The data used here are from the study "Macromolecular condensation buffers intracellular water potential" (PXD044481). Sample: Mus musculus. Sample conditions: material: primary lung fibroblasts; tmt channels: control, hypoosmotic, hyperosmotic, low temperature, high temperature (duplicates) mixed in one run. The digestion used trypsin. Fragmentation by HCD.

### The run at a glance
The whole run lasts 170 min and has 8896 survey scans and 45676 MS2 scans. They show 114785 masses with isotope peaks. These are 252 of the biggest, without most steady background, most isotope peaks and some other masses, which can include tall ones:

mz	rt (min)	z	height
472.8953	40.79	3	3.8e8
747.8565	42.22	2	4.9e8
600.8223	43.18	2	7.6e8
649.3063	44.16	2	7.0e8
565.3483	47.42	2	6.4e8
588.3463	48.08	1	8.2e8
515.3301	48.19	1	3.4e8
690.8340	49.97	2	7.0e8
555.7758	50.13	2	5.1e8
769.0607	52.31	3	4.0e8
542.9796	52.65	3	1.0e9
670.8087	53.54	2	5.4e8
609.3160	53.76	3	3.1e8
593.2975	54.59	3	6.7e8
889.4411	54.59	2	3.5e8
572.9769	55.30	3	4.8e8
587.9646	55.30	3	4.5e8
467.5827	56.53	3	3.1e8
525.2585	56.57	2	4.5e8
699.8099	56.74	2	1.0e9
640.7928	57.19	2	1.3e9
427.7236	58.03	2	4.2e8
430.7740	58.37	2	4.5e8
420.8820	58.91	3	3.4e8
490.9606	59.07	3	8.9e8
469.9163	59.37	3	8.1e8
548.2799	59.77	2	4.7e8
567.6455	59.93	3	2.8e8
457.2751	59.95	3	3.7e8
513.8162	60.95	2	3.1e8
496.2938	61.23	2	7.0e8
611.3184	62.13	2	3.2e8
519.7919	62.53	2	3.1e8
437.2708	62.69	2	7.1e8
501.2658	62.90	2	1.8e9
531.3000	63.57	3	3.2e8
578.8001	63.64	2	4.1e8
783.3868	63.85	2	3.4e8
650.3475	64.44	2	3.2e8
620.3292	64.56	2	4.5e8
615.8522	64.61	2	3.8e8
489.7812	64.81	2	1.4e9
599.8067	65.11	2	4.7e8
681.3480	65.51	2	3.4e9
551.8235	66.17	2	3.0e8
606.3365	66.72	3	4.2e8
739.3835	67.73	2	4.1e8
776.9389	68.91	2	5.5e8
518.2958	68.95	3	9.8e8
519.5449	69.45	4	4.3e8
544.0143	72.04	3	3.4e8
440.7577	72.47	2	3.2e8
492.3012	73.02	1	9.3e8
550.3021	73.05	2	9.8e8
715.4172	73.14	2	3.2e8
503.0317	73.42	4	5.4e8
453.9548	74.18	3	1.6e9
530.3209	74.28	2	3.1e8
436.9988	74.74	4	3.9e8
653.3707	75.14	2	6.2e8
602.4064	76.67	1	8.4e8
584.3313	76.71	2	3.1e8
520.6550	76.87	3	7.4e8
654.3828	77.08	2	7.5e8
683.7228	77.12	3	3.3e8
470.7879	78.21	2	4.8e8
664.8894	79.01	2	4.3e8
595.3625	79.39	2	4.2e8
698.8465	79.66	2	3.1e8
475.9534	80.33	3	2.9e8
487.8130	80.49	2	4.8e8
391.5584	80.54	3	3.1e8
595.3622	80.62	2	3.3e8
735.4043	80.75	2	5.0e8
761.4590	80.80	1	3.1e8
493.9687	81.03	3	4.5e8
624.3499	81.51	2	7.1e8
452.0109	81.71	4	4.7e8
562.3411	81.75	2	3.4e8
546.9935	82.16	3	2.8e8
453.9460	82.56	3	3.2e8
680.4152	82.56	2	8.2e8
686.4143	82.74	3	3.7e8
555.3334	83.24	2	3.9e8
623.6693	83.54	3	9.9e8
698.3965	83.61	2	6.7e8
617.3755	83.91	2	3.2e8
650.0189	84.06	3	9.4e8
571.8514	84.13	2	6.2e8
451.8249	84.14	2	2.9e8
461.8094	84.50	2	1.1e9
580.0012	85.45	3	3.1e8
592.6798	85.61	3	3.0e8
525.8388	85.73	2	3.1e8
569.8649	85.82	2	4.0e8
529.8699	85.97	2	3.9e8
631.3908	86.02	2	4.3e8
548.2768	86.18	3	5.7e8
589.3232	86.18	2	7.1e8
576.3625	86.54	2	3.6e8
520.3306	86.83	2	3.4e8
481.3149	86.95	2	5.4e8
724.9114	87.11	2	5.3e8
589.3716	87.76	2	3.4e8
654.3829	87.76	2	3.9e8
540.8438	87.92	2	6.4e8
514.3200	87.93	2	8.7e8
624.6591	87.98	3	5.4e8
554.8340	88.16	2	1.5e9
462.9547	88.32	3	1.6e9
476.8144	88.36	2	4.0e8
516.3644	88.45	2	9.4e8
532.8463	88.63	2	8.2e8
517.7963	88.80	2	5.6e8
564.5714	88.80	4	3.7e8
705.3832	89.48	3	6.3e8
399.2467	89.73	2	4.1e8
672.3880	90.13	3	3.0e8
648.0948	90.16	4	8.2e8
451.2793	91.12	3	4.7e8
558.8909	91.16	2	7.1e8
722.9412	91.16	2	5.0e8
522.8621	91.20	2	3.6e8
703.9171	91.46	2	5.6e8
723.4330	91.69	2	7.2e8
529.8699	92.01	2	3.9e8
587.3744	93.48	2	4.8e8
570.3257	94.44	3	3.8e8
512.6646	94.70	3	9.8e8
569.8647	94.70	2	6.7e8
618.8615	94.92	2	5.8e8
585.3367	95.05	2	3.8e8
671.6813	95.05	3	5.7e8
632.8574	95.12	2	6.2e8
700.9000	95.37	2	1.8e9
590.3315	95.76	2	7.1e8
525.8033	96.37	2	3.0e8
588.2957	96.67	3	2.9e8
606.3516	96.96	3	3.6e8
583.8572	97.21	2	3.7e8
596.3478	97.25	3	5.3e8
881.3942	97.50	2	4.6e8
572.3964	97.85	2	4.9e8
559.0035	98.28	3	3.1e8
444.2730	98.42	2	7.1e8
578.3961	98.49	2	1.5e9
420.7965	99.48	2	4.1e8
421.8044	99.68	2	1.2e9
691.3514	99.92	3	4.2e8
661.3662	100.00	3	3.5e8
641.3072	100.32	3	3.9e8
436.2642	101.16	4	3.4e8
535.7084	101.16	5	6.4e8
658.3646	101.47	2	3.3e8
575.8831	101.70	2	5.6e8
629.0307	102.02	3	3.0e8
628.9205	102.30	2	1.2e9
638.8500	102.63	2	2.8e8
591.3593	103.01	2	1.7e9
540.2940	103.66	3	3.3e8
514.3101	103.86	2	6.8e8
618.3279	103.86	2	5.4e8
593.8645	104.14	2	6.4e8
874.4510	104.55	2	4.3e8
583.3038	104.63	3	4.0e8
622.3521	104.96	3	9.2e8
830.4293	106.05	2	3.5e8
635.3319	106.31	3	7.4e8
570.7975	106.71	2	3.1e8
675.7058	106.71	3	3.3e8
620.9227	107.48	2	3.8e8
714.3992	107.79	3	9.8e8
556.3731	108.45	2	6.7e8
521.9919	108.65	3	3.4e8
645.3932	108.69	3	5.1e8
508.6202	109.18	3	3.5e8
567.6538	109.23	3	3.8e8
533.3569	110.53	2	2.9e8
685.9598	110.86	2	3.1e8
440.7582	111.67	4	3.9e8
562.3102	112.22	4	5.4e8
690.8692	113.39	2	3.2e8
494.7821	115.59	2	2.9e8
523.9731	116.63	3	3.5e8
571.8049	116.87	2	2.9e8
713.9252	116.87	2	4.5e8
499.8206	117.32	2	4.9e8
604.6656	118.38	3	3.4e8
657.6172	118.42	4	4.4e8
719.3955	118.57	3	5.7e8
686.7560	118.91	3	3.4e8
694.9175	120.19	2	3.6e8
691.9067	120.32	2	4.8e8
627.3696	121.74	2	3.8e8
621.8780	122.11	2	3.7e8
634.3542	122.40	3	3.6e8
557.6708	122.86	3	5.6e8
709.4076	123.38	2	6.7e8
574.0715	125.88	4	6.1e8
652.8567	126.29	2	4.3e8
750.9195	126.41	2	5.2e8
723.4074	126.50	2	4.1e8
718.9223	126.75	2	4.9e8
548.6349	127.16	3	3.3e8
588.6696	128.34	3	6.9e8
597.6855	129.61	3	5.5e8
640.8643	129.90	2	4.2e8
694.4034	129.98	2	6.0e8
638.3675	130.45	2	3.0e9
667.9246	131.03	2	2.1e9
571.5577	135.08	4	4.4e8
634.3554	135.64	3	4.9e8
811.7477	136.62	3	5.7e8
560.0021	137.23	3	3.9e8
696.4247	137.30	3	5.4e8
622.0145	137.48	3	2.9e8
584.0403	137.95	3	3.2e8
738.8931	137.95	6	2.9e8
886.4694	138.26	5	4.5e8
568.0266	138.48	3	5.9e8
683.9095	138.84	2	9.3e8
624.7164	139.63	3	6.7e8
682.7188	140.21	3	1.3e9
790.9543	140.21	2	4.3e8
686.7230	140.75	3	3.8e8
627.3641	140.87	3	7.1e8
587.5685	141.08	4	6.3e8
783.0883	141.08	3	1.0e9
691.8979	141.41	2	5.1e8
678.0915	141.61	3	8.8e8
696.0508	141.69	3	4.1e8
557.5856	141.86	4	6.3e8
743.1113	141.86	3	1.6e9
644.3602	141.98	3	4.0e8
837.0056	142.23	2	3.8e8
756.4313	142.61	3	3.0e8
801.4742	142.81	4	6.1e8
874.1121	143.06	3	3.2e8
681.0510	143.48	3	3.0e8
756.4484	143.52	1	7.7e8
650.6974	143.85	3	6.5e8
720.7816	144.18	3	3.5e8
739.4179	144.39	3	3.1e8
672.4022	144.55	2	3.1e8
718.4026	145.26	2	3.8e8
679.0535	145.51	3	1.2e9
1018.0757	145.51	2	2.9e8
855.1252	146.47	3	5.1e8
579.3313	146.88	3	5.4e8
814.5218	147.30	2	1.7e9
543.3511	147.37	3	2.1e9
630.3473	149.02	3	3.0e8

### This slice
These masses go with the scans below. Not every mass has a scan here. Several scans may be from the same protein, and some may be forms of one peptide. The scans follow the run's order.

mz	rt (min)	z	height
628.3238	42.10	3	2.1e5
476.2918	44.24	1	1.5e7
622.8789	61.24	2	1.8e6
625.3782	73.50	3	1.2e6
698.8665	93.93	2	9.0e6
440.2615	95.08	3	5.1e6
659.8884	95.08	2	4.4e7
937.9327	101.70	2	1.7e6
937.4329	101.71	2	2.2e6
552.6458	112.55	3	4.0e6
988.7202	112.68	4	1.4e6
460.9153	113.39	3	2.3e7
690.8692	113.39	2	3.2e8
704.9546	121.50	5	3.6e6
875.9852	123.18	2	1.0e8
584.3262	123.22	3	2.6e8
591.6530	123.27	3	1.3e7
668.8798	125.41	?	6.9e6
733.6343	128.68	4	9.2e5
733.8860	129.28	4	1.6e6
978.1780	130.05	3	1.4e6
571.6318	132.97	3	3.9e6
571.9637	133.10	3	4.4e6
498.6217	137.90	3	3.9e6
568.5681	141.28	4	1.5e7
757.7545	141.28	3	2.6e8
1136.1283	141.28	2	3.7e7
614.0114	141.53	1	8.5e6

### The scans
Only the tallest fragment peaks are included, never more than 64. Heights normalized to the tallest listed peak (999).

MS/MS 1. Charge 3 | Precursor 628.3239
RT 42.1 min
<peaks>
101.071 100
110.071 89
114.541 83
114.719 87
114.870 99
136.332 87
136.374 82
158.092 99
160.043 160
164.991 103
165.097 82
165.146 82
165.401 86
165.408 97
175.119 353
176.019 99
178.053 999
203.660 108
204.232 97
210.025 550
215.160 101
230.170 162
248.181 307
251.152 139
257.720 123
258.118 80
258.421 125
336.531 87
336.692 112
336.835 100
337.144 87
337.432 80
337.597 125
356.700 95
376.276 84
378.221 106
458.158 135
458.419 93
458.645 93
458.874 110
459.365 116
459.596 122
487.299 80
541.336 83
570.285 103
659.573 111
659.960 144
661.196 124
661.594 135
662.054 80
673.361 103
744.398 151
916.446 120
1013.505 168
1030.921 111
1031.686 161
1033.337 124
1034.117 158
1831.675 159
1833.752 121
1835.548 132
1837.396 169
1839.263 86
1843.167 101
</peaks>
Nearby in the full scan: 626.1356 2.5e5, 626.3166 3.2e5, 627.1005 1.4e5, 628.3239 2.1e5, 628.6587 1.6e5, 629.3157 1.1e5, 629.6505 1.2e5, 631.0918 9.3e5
Fragment matches: y1 +R = 175.119, y4 +QAI = 487.299, y6 +GE = 673.361, y7 +A = 744.398, y9 +GD = 916.446, y10 +P = 1013.505, b2²⁺ +(tmt)-RD = 251.152, b4²⁺ +PN = 356.700, b9²⁺ = 570.285, y1-NH3 = 158.092, imm. Q = 101.071, intact tag = 230.170
Proposed sequence: (tmt)-RDPNASPGDAGEQAIR - 99%
From: Vinculin (Vcl, Q64727)

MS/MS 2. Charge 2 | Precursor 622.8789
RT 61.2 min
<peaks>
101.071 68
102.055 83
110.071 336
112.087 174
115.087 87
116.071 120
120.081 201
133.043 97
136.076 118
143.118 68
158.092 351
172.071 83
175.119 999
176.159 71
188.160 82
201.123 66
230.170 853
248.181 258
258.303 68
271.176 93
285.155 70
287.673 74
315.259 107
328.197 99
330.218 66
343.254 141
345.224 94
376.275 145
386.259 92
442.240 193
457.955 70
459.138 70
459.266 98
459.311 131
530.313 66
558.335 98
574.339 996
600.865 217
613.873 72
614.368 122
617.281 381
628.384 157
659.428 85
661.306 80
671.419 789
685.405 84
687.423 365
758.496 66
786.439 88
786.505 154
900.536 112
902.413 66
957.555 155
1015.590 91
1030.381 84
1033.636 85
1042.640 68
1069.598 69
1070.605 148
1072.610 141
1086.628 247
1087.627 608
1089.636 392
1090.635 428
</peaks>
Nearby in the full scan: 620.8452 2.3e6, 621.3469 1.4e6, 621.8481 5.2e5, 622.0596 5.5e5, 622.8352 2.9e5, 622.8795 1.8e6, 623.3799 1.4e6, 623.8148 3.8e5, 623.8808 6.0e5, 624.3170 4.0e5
Fragment matches: y1 +R = 175.119, y3 +GL = 345.224, y4 +N = 459.266, y5 +V = 558.335, y6 +I = 671.419, y7 +D = 786.439, b2 +TK(tmt) = 459.311, b3 +D = 574.339, b4 +I = 687.423, b6 +VN = 900.536, b7 +G = 957.555, y1-NH3 = 158.092, y2-NH3 = 271.176, y3-NH3 = 328.197, y4-NH3 = 442.240, a4 = 659.428, parent-H2O²⁺ = 613.873, parent-NH3²⁺ = 614.368, int(NG) = 172.071, int(NGL) = 285.155, imm. R-NH3 = 112.087, intact tag = 230.170
Proposed sequence: TK(tmt)DIVNGLR - 99%
From: F-actin-capping protein subunit beta (Capzb, P47757)

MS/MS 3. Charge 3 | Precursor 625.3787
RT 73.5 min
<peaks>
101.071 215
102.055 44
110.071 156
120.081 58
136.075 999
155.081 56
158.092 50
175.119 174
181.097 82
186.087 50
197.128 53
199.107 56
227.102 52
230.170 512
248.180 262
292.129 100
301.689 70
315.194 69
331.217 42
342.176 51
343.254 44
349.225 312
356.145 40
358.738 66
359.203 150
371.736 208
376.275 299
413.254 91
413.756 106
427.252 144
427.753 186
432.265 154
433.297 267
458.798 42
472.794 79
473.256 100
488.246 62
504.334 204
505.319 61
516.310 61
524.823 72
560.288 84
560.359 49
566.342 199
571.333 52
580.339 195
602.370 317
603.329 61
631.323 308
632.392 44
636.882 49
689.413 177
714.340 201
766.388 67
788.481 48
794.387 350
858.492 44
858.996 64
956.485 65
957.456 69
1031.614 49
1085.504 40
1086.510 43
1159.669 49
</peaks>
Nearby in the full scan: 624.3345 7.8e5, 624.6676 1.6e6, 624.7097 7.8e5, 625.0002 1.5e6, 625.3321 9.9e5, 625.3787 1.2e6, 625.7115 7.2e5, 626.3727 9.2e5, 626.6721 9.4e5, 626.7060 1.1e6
Fragment matches: y1 +K(tmt) = 376.275, y2 +E = 505.319, y3 +P = 602.370, y3²⁺ = 301.689, b2²⁺ +(tmt)-K(tmt)E = 358.738, b4²⁺ +VE = 472.794, b5 +S = 1031.614, b5²⁺ = 516.310, b6 +Q = 1159.669, b6²⁺ = 580.339, b7²⁺ +L = 636.882, y4-H2O²⁺ = 349.225, y5-H2O²⁺ = 413.254, b6-H2O²⁺ = 571.333, imm. Q = 101.071, imm. E = 102.055, intact tag = 230.170
Proposed sequence: (tmt)-K(tmt)EVESQLPEK(tmt) - 99%
From: SWI/SNF-related matrix-associated actin-dependent regulator of chromatin subfamily A member 2 (Smarca2, Q6DIC0)

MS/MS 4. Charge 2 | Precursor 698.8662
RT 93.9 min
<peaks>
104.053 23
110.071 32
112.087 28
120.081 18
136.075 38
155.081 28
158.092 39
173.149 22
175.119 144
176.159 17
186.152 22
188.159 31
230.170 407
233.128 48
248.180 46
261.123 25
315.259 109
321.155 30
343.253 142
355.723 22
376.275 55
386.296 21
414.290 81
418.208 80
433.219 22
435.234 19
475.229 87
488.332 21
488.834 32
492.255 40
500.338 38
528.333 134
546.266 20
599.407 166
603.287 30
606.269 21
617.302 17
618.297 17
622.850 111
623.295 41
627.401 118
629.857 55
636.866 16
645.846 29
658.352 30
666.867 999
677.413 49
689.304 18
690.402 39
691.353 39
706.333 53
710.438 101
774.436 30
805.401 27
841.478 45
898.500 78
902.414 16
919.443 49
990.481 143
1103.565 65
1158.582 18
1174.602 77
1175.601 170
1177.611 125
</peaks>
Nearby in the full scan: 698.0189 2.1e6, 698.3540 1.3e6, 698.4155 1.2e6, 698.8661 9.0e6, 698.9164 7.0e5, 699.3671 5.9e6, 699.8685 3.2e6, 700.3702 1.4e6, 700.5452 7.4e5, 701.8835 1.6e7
Fragment matches: y1 +R = 175.119, y3 +PY = 435.234, y4 +G = 492.255, y5 +M = 623.295, b1 +(tmt)-L = 343.253, b2 +A = 414.290, b3 +N = 528.333, b4 +V = 627.401, b5 +M(ox) = 774.436, y1-NH3 = 158.092, y2-NH3 = 321.155, y3-NH3 = 418.208, y4-NH3 = 475.229, y5-NH3 = 606.269, y6-CH4SO = 706.333, y7-CH4SO = 805.401, y8-CH4SO = 919.443, y9-CH4SO = 990.481, b5-CH4SO = 710.438, b6-CH4SO = 841.478, b7-CH4SO = 898.500, a1 = 315.259, a2 = 386.296, a3 = 500.338, a4 = 599.407, parent-CH4SO²⁺ = 666.867, imm. M = 104.053, imm. R-NH3 = 112.087, imm. Y = 136.075, intact tag = 230.170
Proposed sequence: (tmt)-LANVM(ox)MGPYR - 99%
From: Vinculin (Vcl, Q64727)

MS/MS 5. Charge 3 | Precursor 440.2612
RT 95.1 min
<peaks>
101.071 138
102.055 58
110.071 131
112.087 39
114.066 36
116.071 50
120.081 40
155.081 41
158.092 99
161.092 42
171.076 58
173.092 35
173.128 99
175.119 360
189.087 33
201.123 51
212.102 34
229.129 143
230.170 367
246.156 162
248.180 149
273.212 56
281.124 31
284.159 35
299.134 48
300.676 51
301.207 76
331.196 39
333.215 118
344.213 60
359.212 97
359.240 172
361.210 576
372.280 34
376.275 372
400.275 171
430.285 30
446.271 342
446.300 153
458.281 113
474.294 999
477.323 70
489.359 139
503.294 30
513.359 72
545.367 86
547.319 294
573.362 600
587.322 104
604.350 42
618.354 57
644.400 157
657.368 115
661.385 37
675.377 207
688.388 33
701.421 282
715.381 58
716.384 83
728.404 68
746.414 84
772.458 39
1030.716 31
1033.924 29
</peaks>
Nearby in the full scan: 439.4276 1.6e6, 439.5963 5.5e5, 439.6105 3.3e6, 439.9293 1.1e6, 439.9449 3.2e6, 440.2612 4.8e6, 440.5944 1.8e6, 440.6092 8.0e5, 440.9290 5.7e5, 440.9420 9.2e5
Fragment matches: y1 +R = 175.119, y2 +A = 246.156, y3 +I = 359.240, y4 +S = 446.271, y5 +T = 547.319, y6 +A = 618.354, y7 +G = 675.377, y8 +A = 746.414, b1 +(tmt)-M = 361.210, b2 +L = 474.294, b3 +V = 573.362, b4 +A = 644.400, b5 +G = 701.421, b6 +A = 772.458, y1-NH3 = 158.092, y2-NH3 = 229.129, y6-H2O²⁺ = 300.676, y7-H2O = 657.368, y8-H2O = 728.404, a1 = 333.215, a2 = 446.300, a3 = 545.367, int(AT-H2O) = 155.081, int(TS-CO) = 161.092, int(TS-H2O) = 171.076, int(AT) = 173.092, int(SI-CO) = 173.128, int(TS) = 189.087, int(SI) = 201.123, imm. R-NH3 = 112.087, intact tag = 230.170
Proposed sequence: (tmt)-MLVAGATSIAR - 99%
From: Vinculin (Vcl, Q64727)

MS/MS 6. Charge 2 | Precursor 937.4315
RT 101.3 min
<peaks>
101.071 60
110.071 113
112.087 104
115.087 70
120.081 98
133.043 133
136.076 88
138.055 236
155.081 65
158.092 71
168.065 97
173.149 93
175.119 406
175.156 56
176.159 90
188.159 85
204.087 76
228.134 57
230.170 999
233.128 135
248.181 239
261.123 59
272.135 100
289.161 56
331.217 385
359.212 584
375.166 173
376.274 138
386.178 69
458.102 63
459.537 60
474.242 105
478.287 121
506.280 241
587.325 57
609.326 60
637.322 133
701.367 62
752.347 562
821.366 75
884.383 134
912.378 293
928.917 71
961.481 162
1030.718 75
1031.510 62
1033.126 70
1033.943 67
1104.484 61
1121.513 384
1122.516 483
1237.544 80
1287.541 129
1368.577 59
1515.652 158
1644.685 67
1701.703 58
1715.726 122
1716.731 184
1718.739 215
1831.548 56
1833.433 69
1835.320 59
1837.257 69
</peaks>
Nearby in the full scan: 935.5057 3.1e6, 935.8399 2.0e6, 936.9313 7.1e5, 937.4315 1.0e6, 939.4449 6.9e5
Fragment matches: y1 +R = 175.119, y2 +N = 289.161, y4 +AN = 474.242, y5 +L = 587.325, y6 +N = 701.367, y8 +PY = 961.481, y9 +C(cam) = 1121.513, b1 +(tmt)-E = 359.212, b2 +F = 506.280, b3 +M = 637.322, b4 +D = 752.347, b5 +C(cam) = 912.378, y1-NH3 = 158.092, y2-NH3 = 272.135, y3-NH3 = 386.178, y9-NH3 = 1104.484, a1 = 331.217, a2 = 478.287, a3 = 609.326, a5 = 884.383, int(NL) = 228.134, int(PY-CO) = 233.128, int(PY) = 261.123, int(PYN) = 375.166, imm. R-NH3 = 112.087, imm. F = 120.081, imm. C(cam) = 133.043, imm. Y = 136.076, intact tag = 230.170, y9 M+1 = 1122.516
Proposed sequence: (tmt)-EFMDC(cam)PYNLANNR via the M+1 peak - 99%
From: Heparan-sulfate 6-O-sulfotransferase 2 (Hs6st2, Q80UW0) (or a close relative)

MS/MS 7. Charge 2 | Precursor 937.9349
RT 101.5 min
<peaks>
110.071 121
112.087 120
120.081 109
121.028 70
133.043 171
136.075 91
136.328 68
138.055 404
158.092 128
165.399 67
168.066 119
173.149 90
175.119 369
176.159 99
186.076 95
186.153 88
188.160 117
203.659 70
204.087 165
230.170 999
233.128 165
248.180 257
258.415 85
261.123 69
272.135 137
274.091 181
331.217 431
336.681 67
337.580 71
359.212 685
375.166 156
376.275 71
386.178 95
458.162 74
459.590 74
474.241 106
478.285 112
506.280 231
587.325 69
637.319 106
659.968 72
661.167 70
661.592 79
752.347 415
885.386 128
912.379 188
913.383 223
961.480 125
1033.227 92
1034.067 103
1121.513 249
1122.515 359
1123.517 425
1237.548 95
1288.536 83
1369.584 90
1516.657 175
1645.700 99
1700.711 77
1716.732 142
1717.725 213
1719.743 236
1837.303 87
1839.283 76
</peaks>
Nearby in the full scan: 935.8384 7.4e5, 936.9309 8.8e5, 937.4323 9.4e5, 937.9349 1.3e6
Fragment matches: y1 +R = 175.119, y4 +ANN = 474.241, y5 +L = 587.325, y8 +PYN = 961.480, y9 +C(cam) = 1121.513, b1 +(tmt)-E = 359.212, b2 +F = 506.280, b3 +M = 637.319, b4 +D = 752.347, b5 +C(cam) = 912.379, y1-NH3 = 158.092, y2-NH3 = 272.135, y3-NH3 = 386.178, a1 = 331.217, a2 = 478.285, int(PYN) = 375.166, imm. R-NH3 = 112.087, imm. F = 120.081, imm. C(cam) = 133.043, imm. Y = 136.075, intact tag = 230.170, b5 M+1 = 913.383, y9 M+1 = 1122.515, y9 M+2 = 1123.517
Proposed sequence: (tmt)-EFMDC(cam)PYNLANNR via the M+2 peak - 99%
From: Heparan-sulfate 6-O-sulfotransferase 2 (Hs6st2, Q80UW0) (or a close relative)

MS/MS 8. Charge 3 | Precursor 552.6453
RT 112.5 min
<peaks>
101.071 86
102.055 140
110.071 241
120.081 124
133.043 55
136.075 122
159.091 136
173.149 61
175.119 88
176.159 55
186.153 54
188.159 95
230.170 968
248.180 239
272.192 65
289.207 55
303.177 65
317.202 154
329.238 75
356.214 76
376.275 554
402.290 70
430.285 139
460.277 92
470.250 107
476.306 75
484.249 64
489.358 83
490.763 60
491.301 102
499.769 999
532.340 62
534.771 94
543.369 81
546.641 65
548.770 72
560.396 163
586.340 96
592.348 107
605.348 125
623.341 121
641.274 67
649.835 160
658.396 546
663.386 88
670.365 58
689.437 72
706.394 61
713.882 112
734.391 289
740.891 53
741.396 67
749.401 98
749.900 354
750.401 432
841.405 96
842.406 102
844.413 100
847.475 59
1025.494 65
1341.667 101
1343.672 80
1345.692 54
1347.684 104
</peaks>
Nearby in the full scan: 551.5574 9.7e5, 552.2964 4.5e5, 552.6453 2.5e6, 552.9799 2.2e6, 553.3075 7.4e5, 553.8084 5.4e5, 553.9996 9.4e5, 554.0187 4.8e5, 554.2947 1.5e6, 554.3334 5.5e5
Fragment matches: y1 +K(tmt) = 376.275, y2 +I = 489.358, y3 +A = 560.396, y4 +E = 689.437, y7²⁺ +ASE(na) = 499.769, y10²⁺ +LLD = 670.365, b1 +(tmt)-S = 317.202, b2 +L = 430.285, b3 +L = 543.369, b4 +D = 658.396, y3-NH3²⁺ = 272.192, y7-H2O²⁺ = 490.763, y8-NH3²⁺ = 548.770, a1 = 289.207, a2 = 402.290, parent-H2O³⁺ = 546.641, imm. E = 102.055, intact tag = 230.170
Proposed sequence: (tmt)-SLLDASEEAIK(tmt), carrying a sodium ion in place of a proton (+21.982 Da) at an undetermined site - 90%
From: Vinculin (Vcl, Q64727)

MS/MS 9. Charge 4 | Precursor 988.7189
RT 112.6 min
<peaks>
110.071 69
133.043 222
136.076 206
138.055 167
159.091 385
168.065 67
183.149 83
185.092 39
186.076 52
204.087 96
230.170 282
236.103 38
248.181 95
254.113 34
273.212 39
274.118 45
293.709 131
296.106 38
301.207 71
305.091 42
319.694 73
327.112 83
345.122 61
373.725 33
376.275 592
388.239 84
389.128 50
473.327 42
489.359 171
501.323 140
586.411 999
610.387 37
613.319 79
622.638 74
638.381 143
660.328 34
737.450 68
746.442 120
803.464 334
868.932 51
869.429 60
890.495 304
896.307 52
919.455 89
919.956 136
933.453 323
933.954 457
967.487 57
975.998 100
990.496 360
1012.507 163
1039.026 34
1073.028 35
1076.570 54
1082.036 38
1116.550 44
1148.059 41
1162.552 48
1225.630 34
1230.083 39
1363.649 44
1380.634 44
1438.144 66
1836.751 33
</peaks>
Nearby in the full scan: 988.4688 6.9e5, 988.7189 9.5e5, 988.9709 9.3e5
Fragment matches: y1 +K(tmt) = 376.275, y2 +L = 489.359, y3 +P = 586.411, y3²⁺ = 293.709, y4 +C(cam) = 746.442, y4²⁺ = 373.725, y5 +G = 803.464, y6 +S = 890.495, y7 +W = 1076.570, y10 +GDD = 1363.649, b1 +(tmt)-A = 301.207, b2 +S = 388.239, b3 +L = 501.323, b4 +H = 638.381, b4²⁺ = 319.694, b5 +V = 737.450, b7 +C(cam)D = 1012.507, b9 +GR = 1225.630, b9²⁺ = 613.319, b14²⁺ = 868.932, b15²⁺ +E = 933.453, b15³⁺ = 622.638, b16³⁺ +L = 660.328, b18²⁺ +PS = 1082.036, b18-H2O²⁺ = 1073.028, a1 = 273.212, a3 = 473.327, a4 = 610.387, int(PS) = 185.092, int(WS) = 274.118, int(SGC(cam)) = 305.091, int(PSC(cam)-H2O) = 327.112, int(PSC(cam)) = 345.122, int(TGDD) = 389.128, imm. H = 110.071, imm. C(cam) = 133.043, imm. Y = 136.076, imm. W = 159.091, intact tag = 230.170, b14²⁺ M+1 = 869.429, b15²⁺ M+1 = 933.954
Proposed sequence: (tmt)-ASLHVC(cam)DGRPPTSEELPSC(cam)YTGDDWSGC(cam)PLK(tmt) via the M+2 peak - 99%
From: Heparan-sulfate 6-O-sulfotransferase 2 (Hs6st2, Q80UW0)

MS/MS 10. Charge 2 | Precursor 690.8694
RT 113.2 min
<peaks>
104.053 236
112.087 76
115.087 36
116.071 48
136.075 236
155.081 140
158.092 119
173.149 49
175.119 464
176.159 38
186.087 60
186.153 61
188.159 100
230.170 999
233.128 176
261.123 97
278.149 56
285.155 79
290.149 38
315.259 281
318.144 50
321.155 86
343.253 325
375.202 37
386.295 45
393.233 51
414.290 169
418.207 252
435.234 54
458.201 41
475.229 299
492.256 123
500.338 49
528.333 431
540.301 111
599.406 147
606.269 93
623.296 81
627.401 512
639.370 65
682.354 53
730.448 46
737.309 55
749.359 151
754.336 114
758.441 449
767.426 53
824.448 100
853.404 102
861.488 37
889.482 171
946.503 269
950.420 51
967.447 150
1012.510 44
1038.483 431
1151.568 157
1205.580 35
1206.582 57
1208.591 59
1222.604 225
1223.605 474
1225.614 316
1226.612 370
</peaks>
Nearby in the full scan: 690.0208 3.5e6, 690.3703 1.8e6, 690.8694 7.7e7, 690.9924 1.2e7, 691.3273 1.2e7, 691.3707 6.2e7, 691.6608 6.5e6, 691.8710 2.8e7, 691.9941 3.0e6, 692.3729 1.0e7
Compared with scan 4, the neutral mass is about 15.99 Da lighter. Recurring here: that scan's b1, b2, b3, b4, y1, y3, y4 and y5. Moved by the same mass: that scan's b5 to 758.441.
Fragment matches: y1 +R = 175.119, y3 +PY = 435.234, y4 +G = 492.256, y5 +M = 623.296, y6 +M = 754.336, y7 +V = 853.404, y8 +N = 967.447, y9 +A = 1038.483, b1 +(tmt)-L = 343.253, b2 +A = 414.290, b3 +N = 528.333, b4 +V = 627.401, b5 +M = 758.441, b6 +M = 889.482, b7 +G = 946.503, y1-NH3 = 158.092, y2-NH3 = 321.155, y3-NH3 = 418.207, y4-NH3 = 475.229, y5-NH3 = 606.269, y6-NH3 = 737.309, y8-NH3 = 950.420, a1 = 315.259, a2 = 386.295, a3 = 500.338, a4 = 599.406, a5 = 730.448, a6 = 861.488, parent-NH3²⁺ = 682.354, int(GP) = 155.081, int(AN) = 186.087, int(PY-CO) = 233.128, int(PY) = 261.123, int(ANV) = 285.155, int(GPY) = 318.144, imm. M = 104.053, imm. R-NH3 = 112.087, imm. Y = 136.075, intact tag = 230.170
Proposed sequence: (tmt)-LANVMMGPYR - 99%
From: Vinculin (Vcl, Q64727)
Looks chimeric with: (tmt)-YFVQGMGYM(ox)PSASMTR (3+), giving b2 = 540.301, b3 = 639.370, y7 = 749.359, b4 = 767.426, b5 = 824.448, b7 = 1012.510

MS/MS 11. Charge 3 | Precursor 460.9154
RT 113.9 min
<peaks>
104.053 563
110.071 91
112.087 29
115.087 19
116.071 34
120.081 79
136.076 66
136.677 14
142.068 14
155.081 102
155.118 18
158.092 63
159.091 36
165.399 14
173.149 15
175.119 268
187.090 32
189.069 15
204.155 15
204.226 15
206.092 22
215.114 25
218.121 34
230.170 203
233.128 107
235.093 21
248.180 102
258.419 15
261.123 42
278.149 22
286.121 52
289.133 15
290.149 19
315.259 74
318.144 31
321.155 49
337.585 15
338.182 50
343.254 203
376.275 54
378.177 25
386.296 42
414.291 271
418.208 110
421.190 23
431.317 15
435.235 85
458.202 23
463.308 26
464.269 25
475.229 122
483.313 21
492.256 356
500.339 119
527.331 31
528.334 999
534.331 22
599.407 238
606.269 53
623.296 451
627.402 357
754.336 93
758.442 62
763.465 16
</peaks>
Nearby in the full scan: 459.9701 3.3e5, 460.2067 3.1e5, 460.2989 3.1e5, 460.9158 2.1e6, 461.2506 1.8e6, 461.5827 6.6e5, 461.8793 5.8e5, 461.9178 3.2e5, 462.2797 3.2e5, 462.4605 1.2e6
Same neutral mass as scan 10, at another charge. Recurring here: scan 10's b3, b4, b5, y1, y3, y4, y5 and y6.
Fragment matches: y1 +R = 175.119, y2 +Y = 338.182, y3 +P = 435.235, y3²⁺ = 218.121, y4 +G = 492.256, y5 +M = 623.296, y6 +M = 754.336, b1 +(tmt)-L = 343.254, b2 +A = 414.291, b3 +N = 528.334, b4 +V = 627.402, b5 +M = 758.442, y1-NH3 = 158.092, y2-NH3 = 321.155, y3-NH3 = 418.208, y4-NH3 = 475.229, y5-NH3 = 606.269, a1 = 315.259, a2 = 386.296, a3 = 500.339, a4 = 599.407, int(GP) = 155.081, int(MG) = 189.069, int(PY-CO) = 233.128, int(PY) = 261.123, int(MGP) = 286.121, int(GPY) = 318.144, imm. M = 104.053, imm. R-NH3 = 112.087, imm. Y = 136.076, intact tag = 230.170
Proposed sequence: (tmt)-LANVMMGPYR - 99%
From: Vinculin (Vcl, Q64727)

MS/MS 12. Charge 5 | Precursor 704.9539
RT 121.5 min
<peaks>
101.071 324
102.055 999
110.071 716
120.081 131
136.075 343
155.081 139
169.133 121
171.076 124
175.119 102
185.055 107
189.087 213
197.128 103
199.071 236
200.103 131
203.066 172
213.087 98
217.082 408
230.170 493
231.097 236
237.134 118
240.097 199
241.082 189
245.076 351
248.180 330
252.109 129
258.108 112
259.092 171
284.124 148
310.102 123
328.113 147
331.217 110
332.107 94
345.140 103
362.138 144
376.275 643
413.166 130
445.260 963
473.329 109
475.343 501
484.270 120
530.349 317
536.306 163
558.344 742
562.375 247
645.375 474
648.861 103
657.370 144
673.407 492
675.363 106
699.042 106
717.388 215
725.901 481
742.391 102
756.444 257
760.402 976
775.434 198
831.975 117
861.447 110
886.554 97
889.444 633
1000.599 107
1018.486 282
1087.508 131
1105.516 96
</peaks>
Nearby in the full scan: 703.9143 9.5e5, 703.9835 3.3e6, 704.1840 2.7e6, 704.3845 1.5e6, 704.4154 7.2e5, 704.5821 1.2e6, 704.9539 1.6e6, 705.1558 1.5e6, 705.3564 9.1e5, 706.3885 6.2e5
Fragment matches: y1 +K(tmt) = 376.275, y2 +V = 475.343, y3 +S = 562.375, b1 +(tmt)-T = 331.217, b2 +N = 445.260, b3 +I = 558.344, b4 +S = 645.375, b5 +D = 760.402, b6 +E = 889.444, b7 +E = 1018.486, b8 +S = 1105.516, y4-NH3 = 673.407, y6-CH4SO = 886.554, y7-CH4SO = 1000.599, b5-H2O = 742.391, b8-H2O = 1087.508, a3 = 530.349, a6 = 861.447, int(SD-H2O) = 185.055, int(ES-CO) = 189.087, int(ES-H2O) = 199.071, int(QA) = 200.103, int(SD) = 203.066, int(TE-H2O) = 213.087, int(ES) = 217.082, int(TE) = 231.097, int(VH) = 237.134, int(EQ-H2O) = 240.097, int(EE-H2O) = 241.082, int(DE) = 245.076, int(HN) = 252.109, int(EQ) = 258.108, int(EE) = 259.092, int(SDE) = 332.107, int(SEQ) = 345.140, int(TEM) = 362.138, imm. Q = 101.071, imm. E = 102.055, imm. H = 110.071, intact tag = 230.170
Proposed sequence: (tmt)-TNISDEESEQATEMLVHNAQNLM(ox)QSVK(tmt) - 60%; (tmt)-TNISDEESEQATEM(ox)LVHNAQNLMQSVK(tmt) - 30%
The peaks do not settle the modification site.
From: Vinculin (Vcl, Q64727)

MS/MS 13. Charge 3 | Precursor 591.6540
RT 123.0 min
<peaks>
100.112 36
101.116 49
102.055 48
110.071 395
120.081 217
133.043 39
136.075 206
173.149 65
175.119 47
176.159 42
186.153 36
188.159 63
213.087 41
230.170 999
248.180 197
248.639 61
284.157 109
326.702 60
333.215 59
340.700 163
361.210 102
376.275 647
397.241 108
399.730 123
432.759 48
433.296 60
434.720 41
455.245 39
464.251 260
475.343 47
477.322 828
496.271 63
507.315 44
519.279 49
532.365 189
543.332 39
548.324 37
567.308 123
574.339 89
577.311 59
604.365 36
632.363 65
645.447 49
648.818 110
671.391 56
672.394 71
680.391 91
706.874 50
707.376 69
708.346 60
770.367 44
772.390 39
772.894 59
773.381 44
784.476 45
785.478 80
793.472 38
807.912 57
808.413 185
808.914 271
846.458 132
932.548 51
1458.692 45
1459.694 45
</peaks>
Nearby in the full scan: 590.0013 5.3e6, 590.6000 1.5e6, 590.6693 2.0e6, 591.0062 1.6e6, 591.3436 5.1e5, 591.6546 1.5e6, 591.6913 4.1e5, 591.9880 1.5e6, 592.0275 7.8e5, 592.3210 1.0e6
Fragment matches: y1 +K(tmt) = 376.275, y2 +T = 477.322, y5²⁺ +AID(na) = 399.730, y6²⁺ +E = 464.251, y11²⁺ = 706.874, b1 +(tmt)-M = 361.210, b3 +TG = 519.279, b4 +L = 632.363, b6 +VD = 846.458, y6-H2O²⁺ = 455.245, a1 = 333.215, a4 = 604.365, imm. E = 102.055, intact tag = 230.170, y11²⁺ M+1 = 707.376
Proposed sequence: (tmt)-MTGLVDEAIDTK(tmt), carrying a sodium ion in place of a proton (+21.982 Da) at an undetermined site - 90%
From: Vinculin (Vcl, Q64727)

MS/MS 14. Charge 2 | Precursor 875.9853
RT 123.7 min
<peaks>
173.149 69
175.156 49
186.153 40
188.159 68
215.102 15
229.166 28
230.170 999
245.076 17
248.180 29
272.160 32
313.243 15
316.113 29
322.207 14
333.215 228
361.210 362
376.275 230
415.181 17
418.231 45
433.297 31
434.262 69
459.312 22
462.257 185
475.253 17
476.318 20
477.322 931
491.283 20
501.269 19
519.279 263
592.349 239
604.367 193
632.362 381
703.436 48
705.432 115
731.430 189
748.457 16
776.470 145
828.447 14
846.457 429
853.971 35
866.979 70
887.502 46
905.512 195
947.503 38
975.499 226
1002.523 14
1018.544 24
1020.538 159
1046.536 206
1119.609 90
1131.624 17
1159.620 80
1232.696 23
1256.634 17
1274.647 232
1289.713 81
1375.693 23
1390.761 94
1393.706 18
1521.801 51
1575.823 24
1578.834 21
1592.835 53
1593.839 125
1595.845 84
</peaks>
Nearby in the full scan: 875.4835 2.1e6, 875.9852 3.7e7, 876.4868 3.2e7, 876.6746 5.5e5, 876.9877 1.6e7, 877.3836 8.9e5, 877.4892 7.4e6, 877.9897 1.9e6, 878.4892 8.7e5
Against scan 13, the neutral mass is about 21.98 Da lighter. The peaks in common include that scan's b1, b3, b4, b6, y1 and y2.
Fragment matches: y1 +K(tmt) = 376.275, y2 +T = 477.322, y3 +D = 592.349, y4 +I = 705.432, y5 +A = 776.470, y6 +E = 905.512, y7 +D = 1020.538, y8 +V = 1119.609, y9 +L = 1232.696, y10 +G = 1289.713, y11 +T = 1390.761, b1 +(tmt)-M = 361.210, b2 +T = 462.257, b3 +G = 519.279, b4 +L = 632.362, b5 +V = 731.430, b6 +D = 846.457, b7 +E = 975.499, b8 +A = 1046.536, b9 +I = 1159.620, b10 +D = 1274.647, b11 +T = 1375.693, y2-H2O = 459.312, y6-H2O = 887.502, y7-H2O = 1002.523, b3-H2O = 501.269, b6-H2O = 828.447, b10-H2O = 1256.634, a1 = 333.215, a2 = 434.262, a3 = 491.283, a4 = 604.367, a5 = 703.436, a7 = 947.503, a8 = 1018.544, a9 = 1131.624, parent-H2O²⁺ = 866.979, int(VD) = 215.102, int(DE) = 245.076, int(TGL) = 272.160, int(DEA) = 316.113, int(VDEA) = 415.181, intact tag = 230.170
Proposed sequence: (tmt)-MTGLVDEAIDTK(tmt) - 99%
From: Vinculin (Vcl, Q64727)

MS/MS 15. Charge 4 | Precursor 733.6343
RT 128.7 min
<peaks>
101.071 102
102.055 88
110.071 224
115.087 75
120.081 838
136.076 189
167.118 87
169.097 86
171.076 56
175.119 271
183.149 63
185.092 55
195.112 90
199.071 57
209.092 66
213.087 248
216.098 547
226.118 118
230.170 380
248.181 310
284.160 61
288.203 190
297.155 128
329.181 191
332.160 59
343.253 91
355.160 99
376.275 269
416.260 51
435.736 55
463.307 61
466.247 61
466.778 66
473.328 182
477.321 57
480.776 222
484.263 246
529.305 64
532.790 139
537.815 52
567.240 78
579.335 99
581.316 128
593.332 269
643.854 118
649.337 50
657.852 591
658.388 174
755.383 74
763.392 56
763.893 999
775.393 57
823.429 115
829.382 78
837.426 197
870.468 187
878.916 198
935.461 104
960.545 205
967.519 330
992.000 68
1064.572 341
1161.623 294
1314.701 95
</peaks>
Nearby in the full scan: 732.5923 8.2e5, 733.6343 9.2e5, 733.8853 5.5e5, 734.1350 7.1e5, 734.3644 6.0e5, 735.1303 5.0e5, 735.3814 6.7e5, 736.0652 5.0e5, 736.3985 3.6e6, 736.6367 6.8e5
Fragment matches: y1 +R = 175.119, y2 +L = 288.203, y3 +Q = 416.260, y5 +LE = 658.388, y7 +PD = 870.468, y7²⁺ = 435.736, y8 +P = 967.519, y8²⁺ = 484.263, y9 +P = 1064.572, y9²⁺ = 532.790, y10 +P = 1161.623, y10²⁺ = 581.316, b6 = 960.545, b6²⁺ = 480.776, b7²⁺ +P = 529.305, b8²⁺ +Q = 593.332, b9 +E = 1314.701, b9²⁺ = 657.852, b11²⁺ +PD = 763.893, b12²⁺ +F = 837.426, b9-NH3²⁺ = 649.337, b11-NH3²⁺ = 755.383, int(PP-CO) = 167.118, int(PD-CO) = 185.092, int(PP) = 195.112, int(PD) = 213.087, int(QP) = 226.118, int(PQE) = 355.160, int(PQEPD) = 567.240, imm. Q = 101.071, imm. E = 102.055, imm. F = 120.081, intact tag = 230.170
Proposed sequence: (tmt)-VREAFQPQEPDFPPPPPDLEQLR - 99%
From: Vinculin (Vcl, Q64727)

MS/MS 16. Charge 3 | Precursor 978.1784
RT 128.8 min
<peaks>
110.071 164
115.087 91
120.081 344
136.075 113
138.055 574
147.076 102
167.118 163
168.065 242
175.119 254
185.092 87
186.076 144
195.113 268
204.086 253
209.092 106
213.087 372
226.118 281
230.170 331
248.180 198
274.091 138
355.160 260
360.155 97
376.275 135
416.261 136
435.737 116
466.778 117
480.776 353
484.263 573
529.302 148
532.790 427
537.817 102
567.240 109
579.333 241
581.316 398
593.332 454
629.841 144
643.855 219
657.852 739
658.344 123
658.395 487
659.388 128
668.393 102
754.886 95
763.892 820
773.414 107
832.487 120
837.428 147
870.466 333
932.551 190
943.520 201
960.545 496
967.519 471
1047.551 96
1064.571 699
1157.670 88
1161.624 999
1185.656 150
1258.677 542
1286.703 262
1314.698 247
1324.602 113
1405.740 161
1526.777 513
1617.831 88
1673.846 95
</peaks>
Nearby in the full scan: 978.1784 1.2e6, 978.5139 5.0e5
Fragment matches: y1 +R = 175.119, y3 +QL = 416.261, y6 +DLE = 773.414, y7 +P = 870.466, y7²⁺ = 435.737, y8 +P = 967.519, y8²⁺ = 484.263, y9 +P = 1064.571, y9²⁺ = 532.790, y10 +P = 1161.624, y10²⁺ = 581.316, y11 +P = 1258.677, y11²⁺ = 629.841, y12 +F = 1405.740, y14 +PD = 1617.831, b5 = 832.487, b6 +Q = 960.545, b6²⁺ = 480.776, b7²⁺ +P = 529.302, b8 +Q = 1185.656, b8²⁺ = 593.332, b9 +E = 1314.698, b9²⁺ = 657.852, b11 +PD = 1526.777, b11²⁺ = 763.892, b12 +F = 1673.846, b12²⁺ = 837.428, y9-NH3 = 1047.551, b4-NH3 = 668.393, b6-NH3 = 943.520, b11-H2O²⁺ = 754.886, a6 = 932.551, a9 = 1286.703, int(PP-CO) = 167.118, int(PD-CO) = 185.092, int(PP) = 195.113, int(PD) = 213.087, int(QP) = 226.118, int(PQE) = 355.160, int(PDF) = 360.155, int(PQEPD) = 567.240, imm. F = 120.081, intact tag = 230.170
Proposed sequence: (tmt)-VREAFQPQEPDFPPPPPDLEQLR via the M+1 peak - 99%
From: Vinculin (Vcl, Q64727)

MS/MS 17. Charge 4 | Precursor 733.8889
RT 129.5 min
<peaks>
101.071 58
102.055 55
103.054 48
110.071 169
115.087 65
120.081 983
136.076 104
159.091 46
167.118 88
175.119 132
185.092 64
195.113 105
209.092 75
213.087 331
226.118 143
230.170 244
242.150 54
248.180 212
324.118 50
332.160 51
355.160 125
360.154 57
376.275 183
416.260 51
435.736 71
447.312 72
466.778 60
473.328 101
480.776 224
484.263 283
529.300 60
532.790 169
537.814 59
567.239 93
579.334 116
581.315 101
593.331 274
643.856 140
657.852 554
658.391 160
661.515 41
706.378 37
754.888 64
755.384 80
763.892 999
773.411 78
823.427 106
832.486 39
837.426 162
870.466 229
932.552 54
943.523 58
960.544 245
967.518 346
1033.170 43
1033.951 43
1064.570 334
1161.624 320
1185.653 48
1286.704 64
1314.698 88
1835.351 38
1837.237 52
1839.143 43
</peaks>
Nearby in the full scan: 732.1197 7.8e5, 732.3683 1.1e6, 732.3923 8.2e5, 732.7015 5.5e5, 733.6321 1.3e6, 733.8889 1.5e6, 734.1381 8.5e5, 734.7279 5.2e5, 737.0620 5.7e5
Fragment matches: y1 +R = 175.119, y3 +QL = 416.260, y5 +LE = 658.391, y6 +D = 773.411, y7 +P = 870.466, y7²⁺ = 435.736, y8 +P = 967.518, y8²⁺ = 484.263, y9 +P = 1064.570, y9²⁺ = 532.790, y10 +P = 1161.624, y10²⁺ = 581.315, b5 = 832.486, b6 +Q = 960.544, b6²⁺ = 480.776, b7²⁺ +P = 529.300, b8 +Q = 1185.653, b8²⁺ = 593.331, b9 +E = 1314.698, b9²⁺ = 657.852, b10²⁺ +P = 706.378, b11²⁺ +D = 763.892, b12²⁺ +F = 837.426, b6-NH3 = 943.523, b11-H2O²⁺ = 754.888, b11-NH3²⁺ = 755.384, a6 = 932.552, a9 = 1286.704, int(PP-CO) = 167.118, int(PD-CO) = 185.092, int(PP) = 195.113, int(PD) = 213.087, int(QP) = 226.118, int(QL) = 242.150, int(PQE) = 355.160, int(PDF) = 360.154, int(PQEPD) = 567.239, imm. Q = 101.071, imm. E = 102.055, imm. F = 120.081, intact tag = 230.170
Proposed sequence: (tmt)-VREAFQPQEPDFPPPPPDLEQLR via the M+1 peak - 99%
From: Vinculin (Vcl, Q64727)

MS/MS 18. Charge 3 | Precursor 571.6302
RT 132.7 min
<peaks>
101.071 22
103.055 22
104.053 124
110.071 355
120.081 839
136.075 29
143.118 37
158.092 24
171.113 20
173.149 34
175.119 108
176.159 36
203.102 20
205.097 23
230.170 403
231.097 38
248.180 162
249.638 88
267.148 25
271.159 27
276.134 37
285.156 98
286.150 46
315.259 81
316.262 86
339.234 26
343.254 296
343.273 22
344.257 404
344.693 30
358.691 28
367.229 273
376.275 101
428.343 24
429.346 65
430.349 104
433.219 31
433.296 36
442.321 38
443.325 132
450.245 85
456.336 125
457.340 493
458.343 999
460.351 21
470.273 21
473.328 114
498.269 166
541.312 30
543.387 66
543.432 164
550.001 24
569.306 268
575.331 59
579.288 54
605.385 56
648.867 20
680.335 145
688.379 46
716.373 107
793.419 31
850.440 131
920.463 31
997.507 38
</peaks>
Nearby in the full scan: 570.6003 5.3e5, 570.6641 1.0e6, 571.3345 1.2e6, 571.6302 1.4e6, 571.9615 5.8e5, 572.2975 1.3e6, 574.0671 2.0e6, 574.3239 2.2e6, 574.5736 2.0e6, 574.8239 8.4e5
Fragment matches: y1 +R = 175.119, y3 +FQ = 450.245, y4 +E = 579.288, y5 +T = 680.335, y6 +L = 793.419, y7 +G = 850.440, y8 +F = 997.507, b1 +(tmt)-H = 367.229, b2 +M = 498.269, b2²⁺ = 249.638, b3 +A = 569.306, b3²⁺ = 285.156, b4 +F = 716.373, b4²⁺ = 358.691, b6 +FG = 920.463, y1-NH3 = 158.092, y2-NH3 = 286.150, y3-NH3 = 433.219, a1 = 339.234, a2 = 470.273, a3 = 541.312, a4 = 688.379, int(GL-CO) = 143.118, int(GL) = 171.113, int(TE-CO) = 203.102, int(FG) = 205.097, int(TE) = 231.097, int(FQ) = 276.134, imm. Q = 101.071, imm. M = 104.053, imm. H = 110.071, imm. F = 120.081, intact tag = 230.170
Proposed sequence: (tmt)-HMAFFGLTEFQR - 99%
From: Heparan-sulfate 6-O-sulfotransferase 2 (Hs6st2, Q80UW0)

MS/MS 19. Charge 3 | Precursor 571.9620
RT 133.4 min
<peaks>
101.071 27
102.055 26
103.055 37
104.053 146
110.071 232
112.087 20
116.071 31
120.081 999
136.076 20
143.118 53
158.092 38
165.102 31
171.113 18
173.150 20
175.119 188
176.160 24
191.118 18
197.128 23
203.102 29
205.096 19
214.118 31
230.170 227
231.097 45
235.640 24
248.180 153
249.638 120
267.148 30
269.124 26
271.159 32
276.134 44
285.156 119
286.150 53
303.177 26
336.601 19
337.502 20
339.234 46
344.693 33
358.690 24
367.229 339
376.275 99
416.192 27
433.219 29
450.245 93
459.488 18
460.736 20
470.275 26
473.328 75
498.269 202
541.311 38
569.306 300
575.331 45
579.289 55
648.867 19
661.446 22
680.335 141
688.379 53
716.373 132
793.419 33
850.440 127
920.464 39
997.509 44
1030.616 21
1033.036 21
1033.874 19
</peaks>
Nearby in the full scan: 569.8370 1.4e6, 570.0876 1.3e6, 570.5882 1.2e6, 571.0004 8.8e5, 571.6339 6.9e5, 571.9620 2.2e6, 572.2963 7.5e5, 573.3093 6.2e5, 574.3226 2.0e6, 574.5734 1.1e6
Fragment matches: y1 +R = 175.119, y2 +Q = 303.177, y3 +F = 450.245, y4 +E = 579.289, y5 +T = 680.335, y6 +L = 793.419, y7 +G = 850.440, y8 +F = 997.509, b1 +(tmt)-H = 367.229, b2 +M = 498.269, b2²⁺ = 249.638, b3 +A = 569.306, b3²⁺ = 285.156, b4 +F = 716.373, b4²⁺ = 358.690, b6 +FG = 920.464, b6²⁺ = 460.736, y1-NH3 = 158.092, y2-NH3 = 286.150, y3-NH3 = 433.219, a1 = 339.234, a2 = 470.275, a3 = 541.311, a4 = 688.379, int(GL-CO) = 143.118, int(GL) = 171.113, int(TE-CO) = 203.102, int(FG) = 205.096, int(TE) = 231.097, int(FQ) = 276.134, imm. Q = 101.071, imm. E = 102.055, imm. M = 104.053, imm. H = 110.071, imm. R-NH3 = 112.087, imm. F = 120.081, intact tag = 230.170
Proposed sequence: (tmt)-HMAFFGLTEFQR via the M+1 peak - 99%
From: Heparan-sulfate 6-O-sulfotransferase 2 (Hs6st2, Q80UW0)

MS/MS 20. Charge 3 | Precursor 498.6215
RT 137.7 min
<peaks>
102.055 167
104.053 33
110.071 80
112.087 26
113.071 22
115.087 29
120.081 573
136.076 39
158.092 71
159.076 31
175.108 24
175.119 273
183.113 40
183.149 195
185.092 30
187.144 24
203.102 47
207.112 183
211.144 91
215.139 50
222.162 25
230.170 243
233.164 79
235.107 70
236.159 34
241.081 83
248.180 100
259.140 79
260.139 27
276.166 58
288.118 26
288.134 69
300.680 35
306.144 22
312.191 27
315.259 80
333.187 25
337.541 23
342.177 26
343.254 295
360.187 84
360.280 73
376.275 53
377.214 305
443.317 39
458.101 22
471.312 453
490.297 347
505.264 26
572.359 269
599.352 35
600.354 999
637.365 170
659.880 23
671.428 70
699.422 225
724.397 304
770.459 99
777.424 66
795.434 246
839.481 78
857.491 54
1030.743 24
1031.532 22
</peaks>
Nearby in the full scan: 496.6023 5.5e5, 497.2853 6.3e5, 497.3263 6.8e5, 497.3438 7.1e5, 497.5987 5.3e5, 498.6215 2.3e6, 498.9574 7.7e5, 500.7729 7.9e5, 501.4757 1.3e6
Fragment matches: y1 +R = 175.119, y2 +T = 276.166, y3 +T = 377.214, y4 +I = 490.297, y5 +F = 637.365, y6 +S = 724.397, y7 +A = 795.434, b1 +(tmt)-L = 343.254, b2 +Q = 471.312, b3 +E = 600.354, b4 +V = 699.422, b5 +A = 770.459, b6 +S = 857.491, y1-NH3 = 158.092, y2-NH3 = 259.140, y3-NH3 = 360.187, y7-H2O = 777.424, b6-H2O = 839.481, a1 = 315.259, a2 = 443.317, a3 = 572.359, a4 = 671.428, int(AS) = 159.076, int(TT-CO) = 175.108, int(TT-H2O) = 185.092, int(IT-CO) = 187.144, int(TT) = 203.102, int(SF-CO) = 207.112, int(IT) = 215.139, int(SF) = 235.107, int(ASF-H2O) = 288.134, int(ASF) = 306.144, imm. E = 102.055, imm. R-NH3 = 112.087, imm. F = 120.081, intact tag = 230.170
Proposed sequence: (tmt)-LQEVASFITTR - 99%
From: Thiamine-triphosphatase (Thtpa, Q8JZL3)

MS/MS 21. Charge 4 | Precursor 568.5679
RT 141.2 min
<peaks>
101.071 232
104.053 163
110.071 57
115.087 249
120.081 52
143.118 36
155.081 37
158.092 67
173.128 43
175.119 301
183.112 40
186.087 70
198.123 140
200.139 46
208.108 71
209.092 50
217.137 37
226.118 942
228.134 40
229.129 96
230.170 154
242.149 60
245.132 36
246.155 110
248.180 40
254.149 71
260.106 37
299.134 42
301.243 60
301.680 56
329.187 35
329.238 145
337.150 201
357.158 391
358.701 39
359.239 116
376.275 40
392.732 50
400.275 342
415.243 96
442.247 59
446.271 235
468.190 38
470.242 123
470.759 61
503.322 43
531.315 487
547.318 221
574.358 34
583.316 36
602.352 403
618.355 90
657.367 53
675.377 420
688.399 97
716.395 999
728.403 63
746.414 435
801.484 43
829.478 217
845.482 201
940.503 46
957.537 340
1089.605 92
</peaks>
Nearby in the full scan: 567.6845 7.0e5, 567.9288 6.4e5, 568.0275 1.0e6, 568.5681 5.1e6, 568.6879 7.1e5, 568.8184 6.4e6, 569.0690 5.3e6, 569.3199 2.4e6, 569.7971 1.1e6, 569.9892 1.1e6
Against scan 5, this peptide measures about 952.48 Da heavier. Recurring here: that scan's y1, y2, y3, y4, y5, y6, y7 and y8.
Fragment matches: y1 +R = 175.119, y2 +A = 246.155, y3 +I = 359.239, y4 +S = 446.271, y5 +T = 547.318, y6 +A = 618.355, y7 +G = 675.377, y8 +A = 746.414, y9 +V = 845.482, y11 +ML = 1089.605, b1 +(tmt)-V = 329.238, b2 +A = 400.275, b3 +M = 531.315, b4 +A = 602.352, b5 +N = 716.395, b6 +I = 829.478, b7 +Q = 957.537, y1-NH3 = 158.092, y2-NH3 = 229.129, y7-H2O = 657.367, y7-H2O²⁺ = 329.187, y8-H2O = 728.403, b7-NH3 = 940.503, a1 = 301.243, a3 = 503.322, a4 = 574.358, a5 = 688.399, a6 = 801.484, int(AN) = 186.087, int(QP-CO) = 198.123, int(NI-CO) = 200.139, int(ML-CO) = 217.137, int(QP) = 226.118, int(NI) = 228.134, int(IQ) = 242.149, int(ML) = 245.132, int(QM) = 260.106, int(PQM) = 357.158, int(PQML) = 470.242, imm. Q = 101.071, imm. M = 104.053, intact tag = 230.170
Proposed sequence: (tmt)-VAMANIQPQMLVAGATSIAR - 99%
From: Vinculin (Vcl, Q64727)

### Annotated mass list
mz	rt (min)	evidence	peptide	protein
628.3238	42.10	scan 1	(tmt)-RDPNASPGDAGEQAIR	Vcl
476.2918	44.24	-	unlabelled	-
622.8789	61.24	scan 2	TK(tmt)DIVNGLR	Capzb
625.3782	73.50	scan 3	(tmt)-K(tmt)EVESQLPEK(tmt)	Smarca2
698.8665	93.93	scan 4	(tmt)-LANVM(ox)MGPYR	Vcl
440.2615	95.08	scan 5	(tmt)-MLVAGATSIAR	Vcl
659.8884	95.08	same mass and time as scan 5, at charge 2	(tmt)-MLVAGATSIAR	Vcl
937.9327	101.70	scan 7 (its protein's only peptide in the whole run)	(tmt)-EFMDC(cam)PYNLANNR via the M+2 peak	Hs6st2 (or a close relative) (rests on one peptide)
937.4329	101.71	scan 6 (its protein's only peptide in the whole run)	(tmt)-EFMDC(cam)PYNLANNR via the M+1 peak	Hs6st2 (or a close relative) (rests on one peptide)
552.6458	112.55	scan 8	(tmt)-SLLDASEEAIK(tmt), carrying a sodium ion in place of a proton (+21.982 Da) at an undetermined site	Vcl
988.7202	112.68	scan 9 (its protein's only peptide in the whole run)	(tmt)-ASLHVC(cam)DGRPPTSEELPSC(cam)YTGDDWSGC(cam)PLK(tmt) via the M+2 peak	Hs6st2 (rests on one peptide)
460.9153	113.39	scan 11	(tmt)-LANVMMGPYR	Vcl
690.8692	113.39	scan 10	(tmt)-LANVMMGPYR	Vcl
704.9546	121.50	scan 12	(tmt)-TNISDEESEQATEMLVHNAQNLM(ox)QSVK(tmt) (site uncertain)	Vcl
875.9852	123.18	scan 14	(tmt)-MTGLVDEAIDTK(tmt)	Vcl
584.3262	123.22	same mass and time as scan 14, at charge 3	(tmt)-MTGLVDEAIDTK(tmt)	Vcl
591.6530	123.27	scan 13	(tmt)-MTGLVDEAIDTK(tmt), carrying a sodium ion in place of a proton (+21.982 Da) at an undetermined site	Vcl
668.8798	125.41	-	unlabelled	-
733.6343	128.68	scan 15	(tmt)-VREAFQPQEPDFPPPPPDLEQLR	Vcl
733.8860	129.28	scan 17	(tmt)-VREAFQPQEPDFPPPPPDLEQLR via the M+1 peak	Vcl
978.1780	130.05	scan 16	(tmt)-VREAFQPQEPDFPPPPPDLEQLR via the M+1 peak	Vcl
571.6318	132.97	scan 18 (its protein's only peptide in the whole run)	(tmt)-HMAFFGLTEFQR	Hs6st2 (rests on one peptide)
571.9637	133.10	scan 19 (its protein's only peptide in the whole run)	(tmt)-HMAFFGLTEFQR via the M+1 peak	Hs6st2 (rests on one peptide)
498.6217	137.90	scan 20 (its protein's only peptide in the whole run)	(tmt)-LQEVASFITTR	Thtpa (rests on one peptide)
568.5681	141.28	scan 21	(tmt)-VAMANIQPQMLVAGATSIAR	Vcl
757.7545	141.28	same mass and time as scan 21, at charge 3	(tmt)-VAMANIQPQMLVAGATSIAR	Vcl
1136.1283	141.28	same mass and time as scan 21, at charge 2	(tmt)-VAMANIQPQMLVAGATSIAR	Vcl
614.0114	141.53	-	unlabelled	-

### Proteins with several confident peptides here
- Scans 1, 4, 5, 8, 10, 11, 12, 13, 14, 15, 16, 17 and 21: 8 peptides of Vinculin (Vcl, Q64727). These scans cover residues 285-300, 529-538, 709-731, 739-758, 831-853 and 1009-1035 of its 1066 residues.
- Scans 6, 7, 9, 18 and 19: 3 peptides of Heparan-sulfate 6-O-sulfotransferase 2 (Hs6st2, Q80UW0). These scans cover residues 346-389 and 427-438 of its 612 residues. 1 of the peptides could also come from a close relative.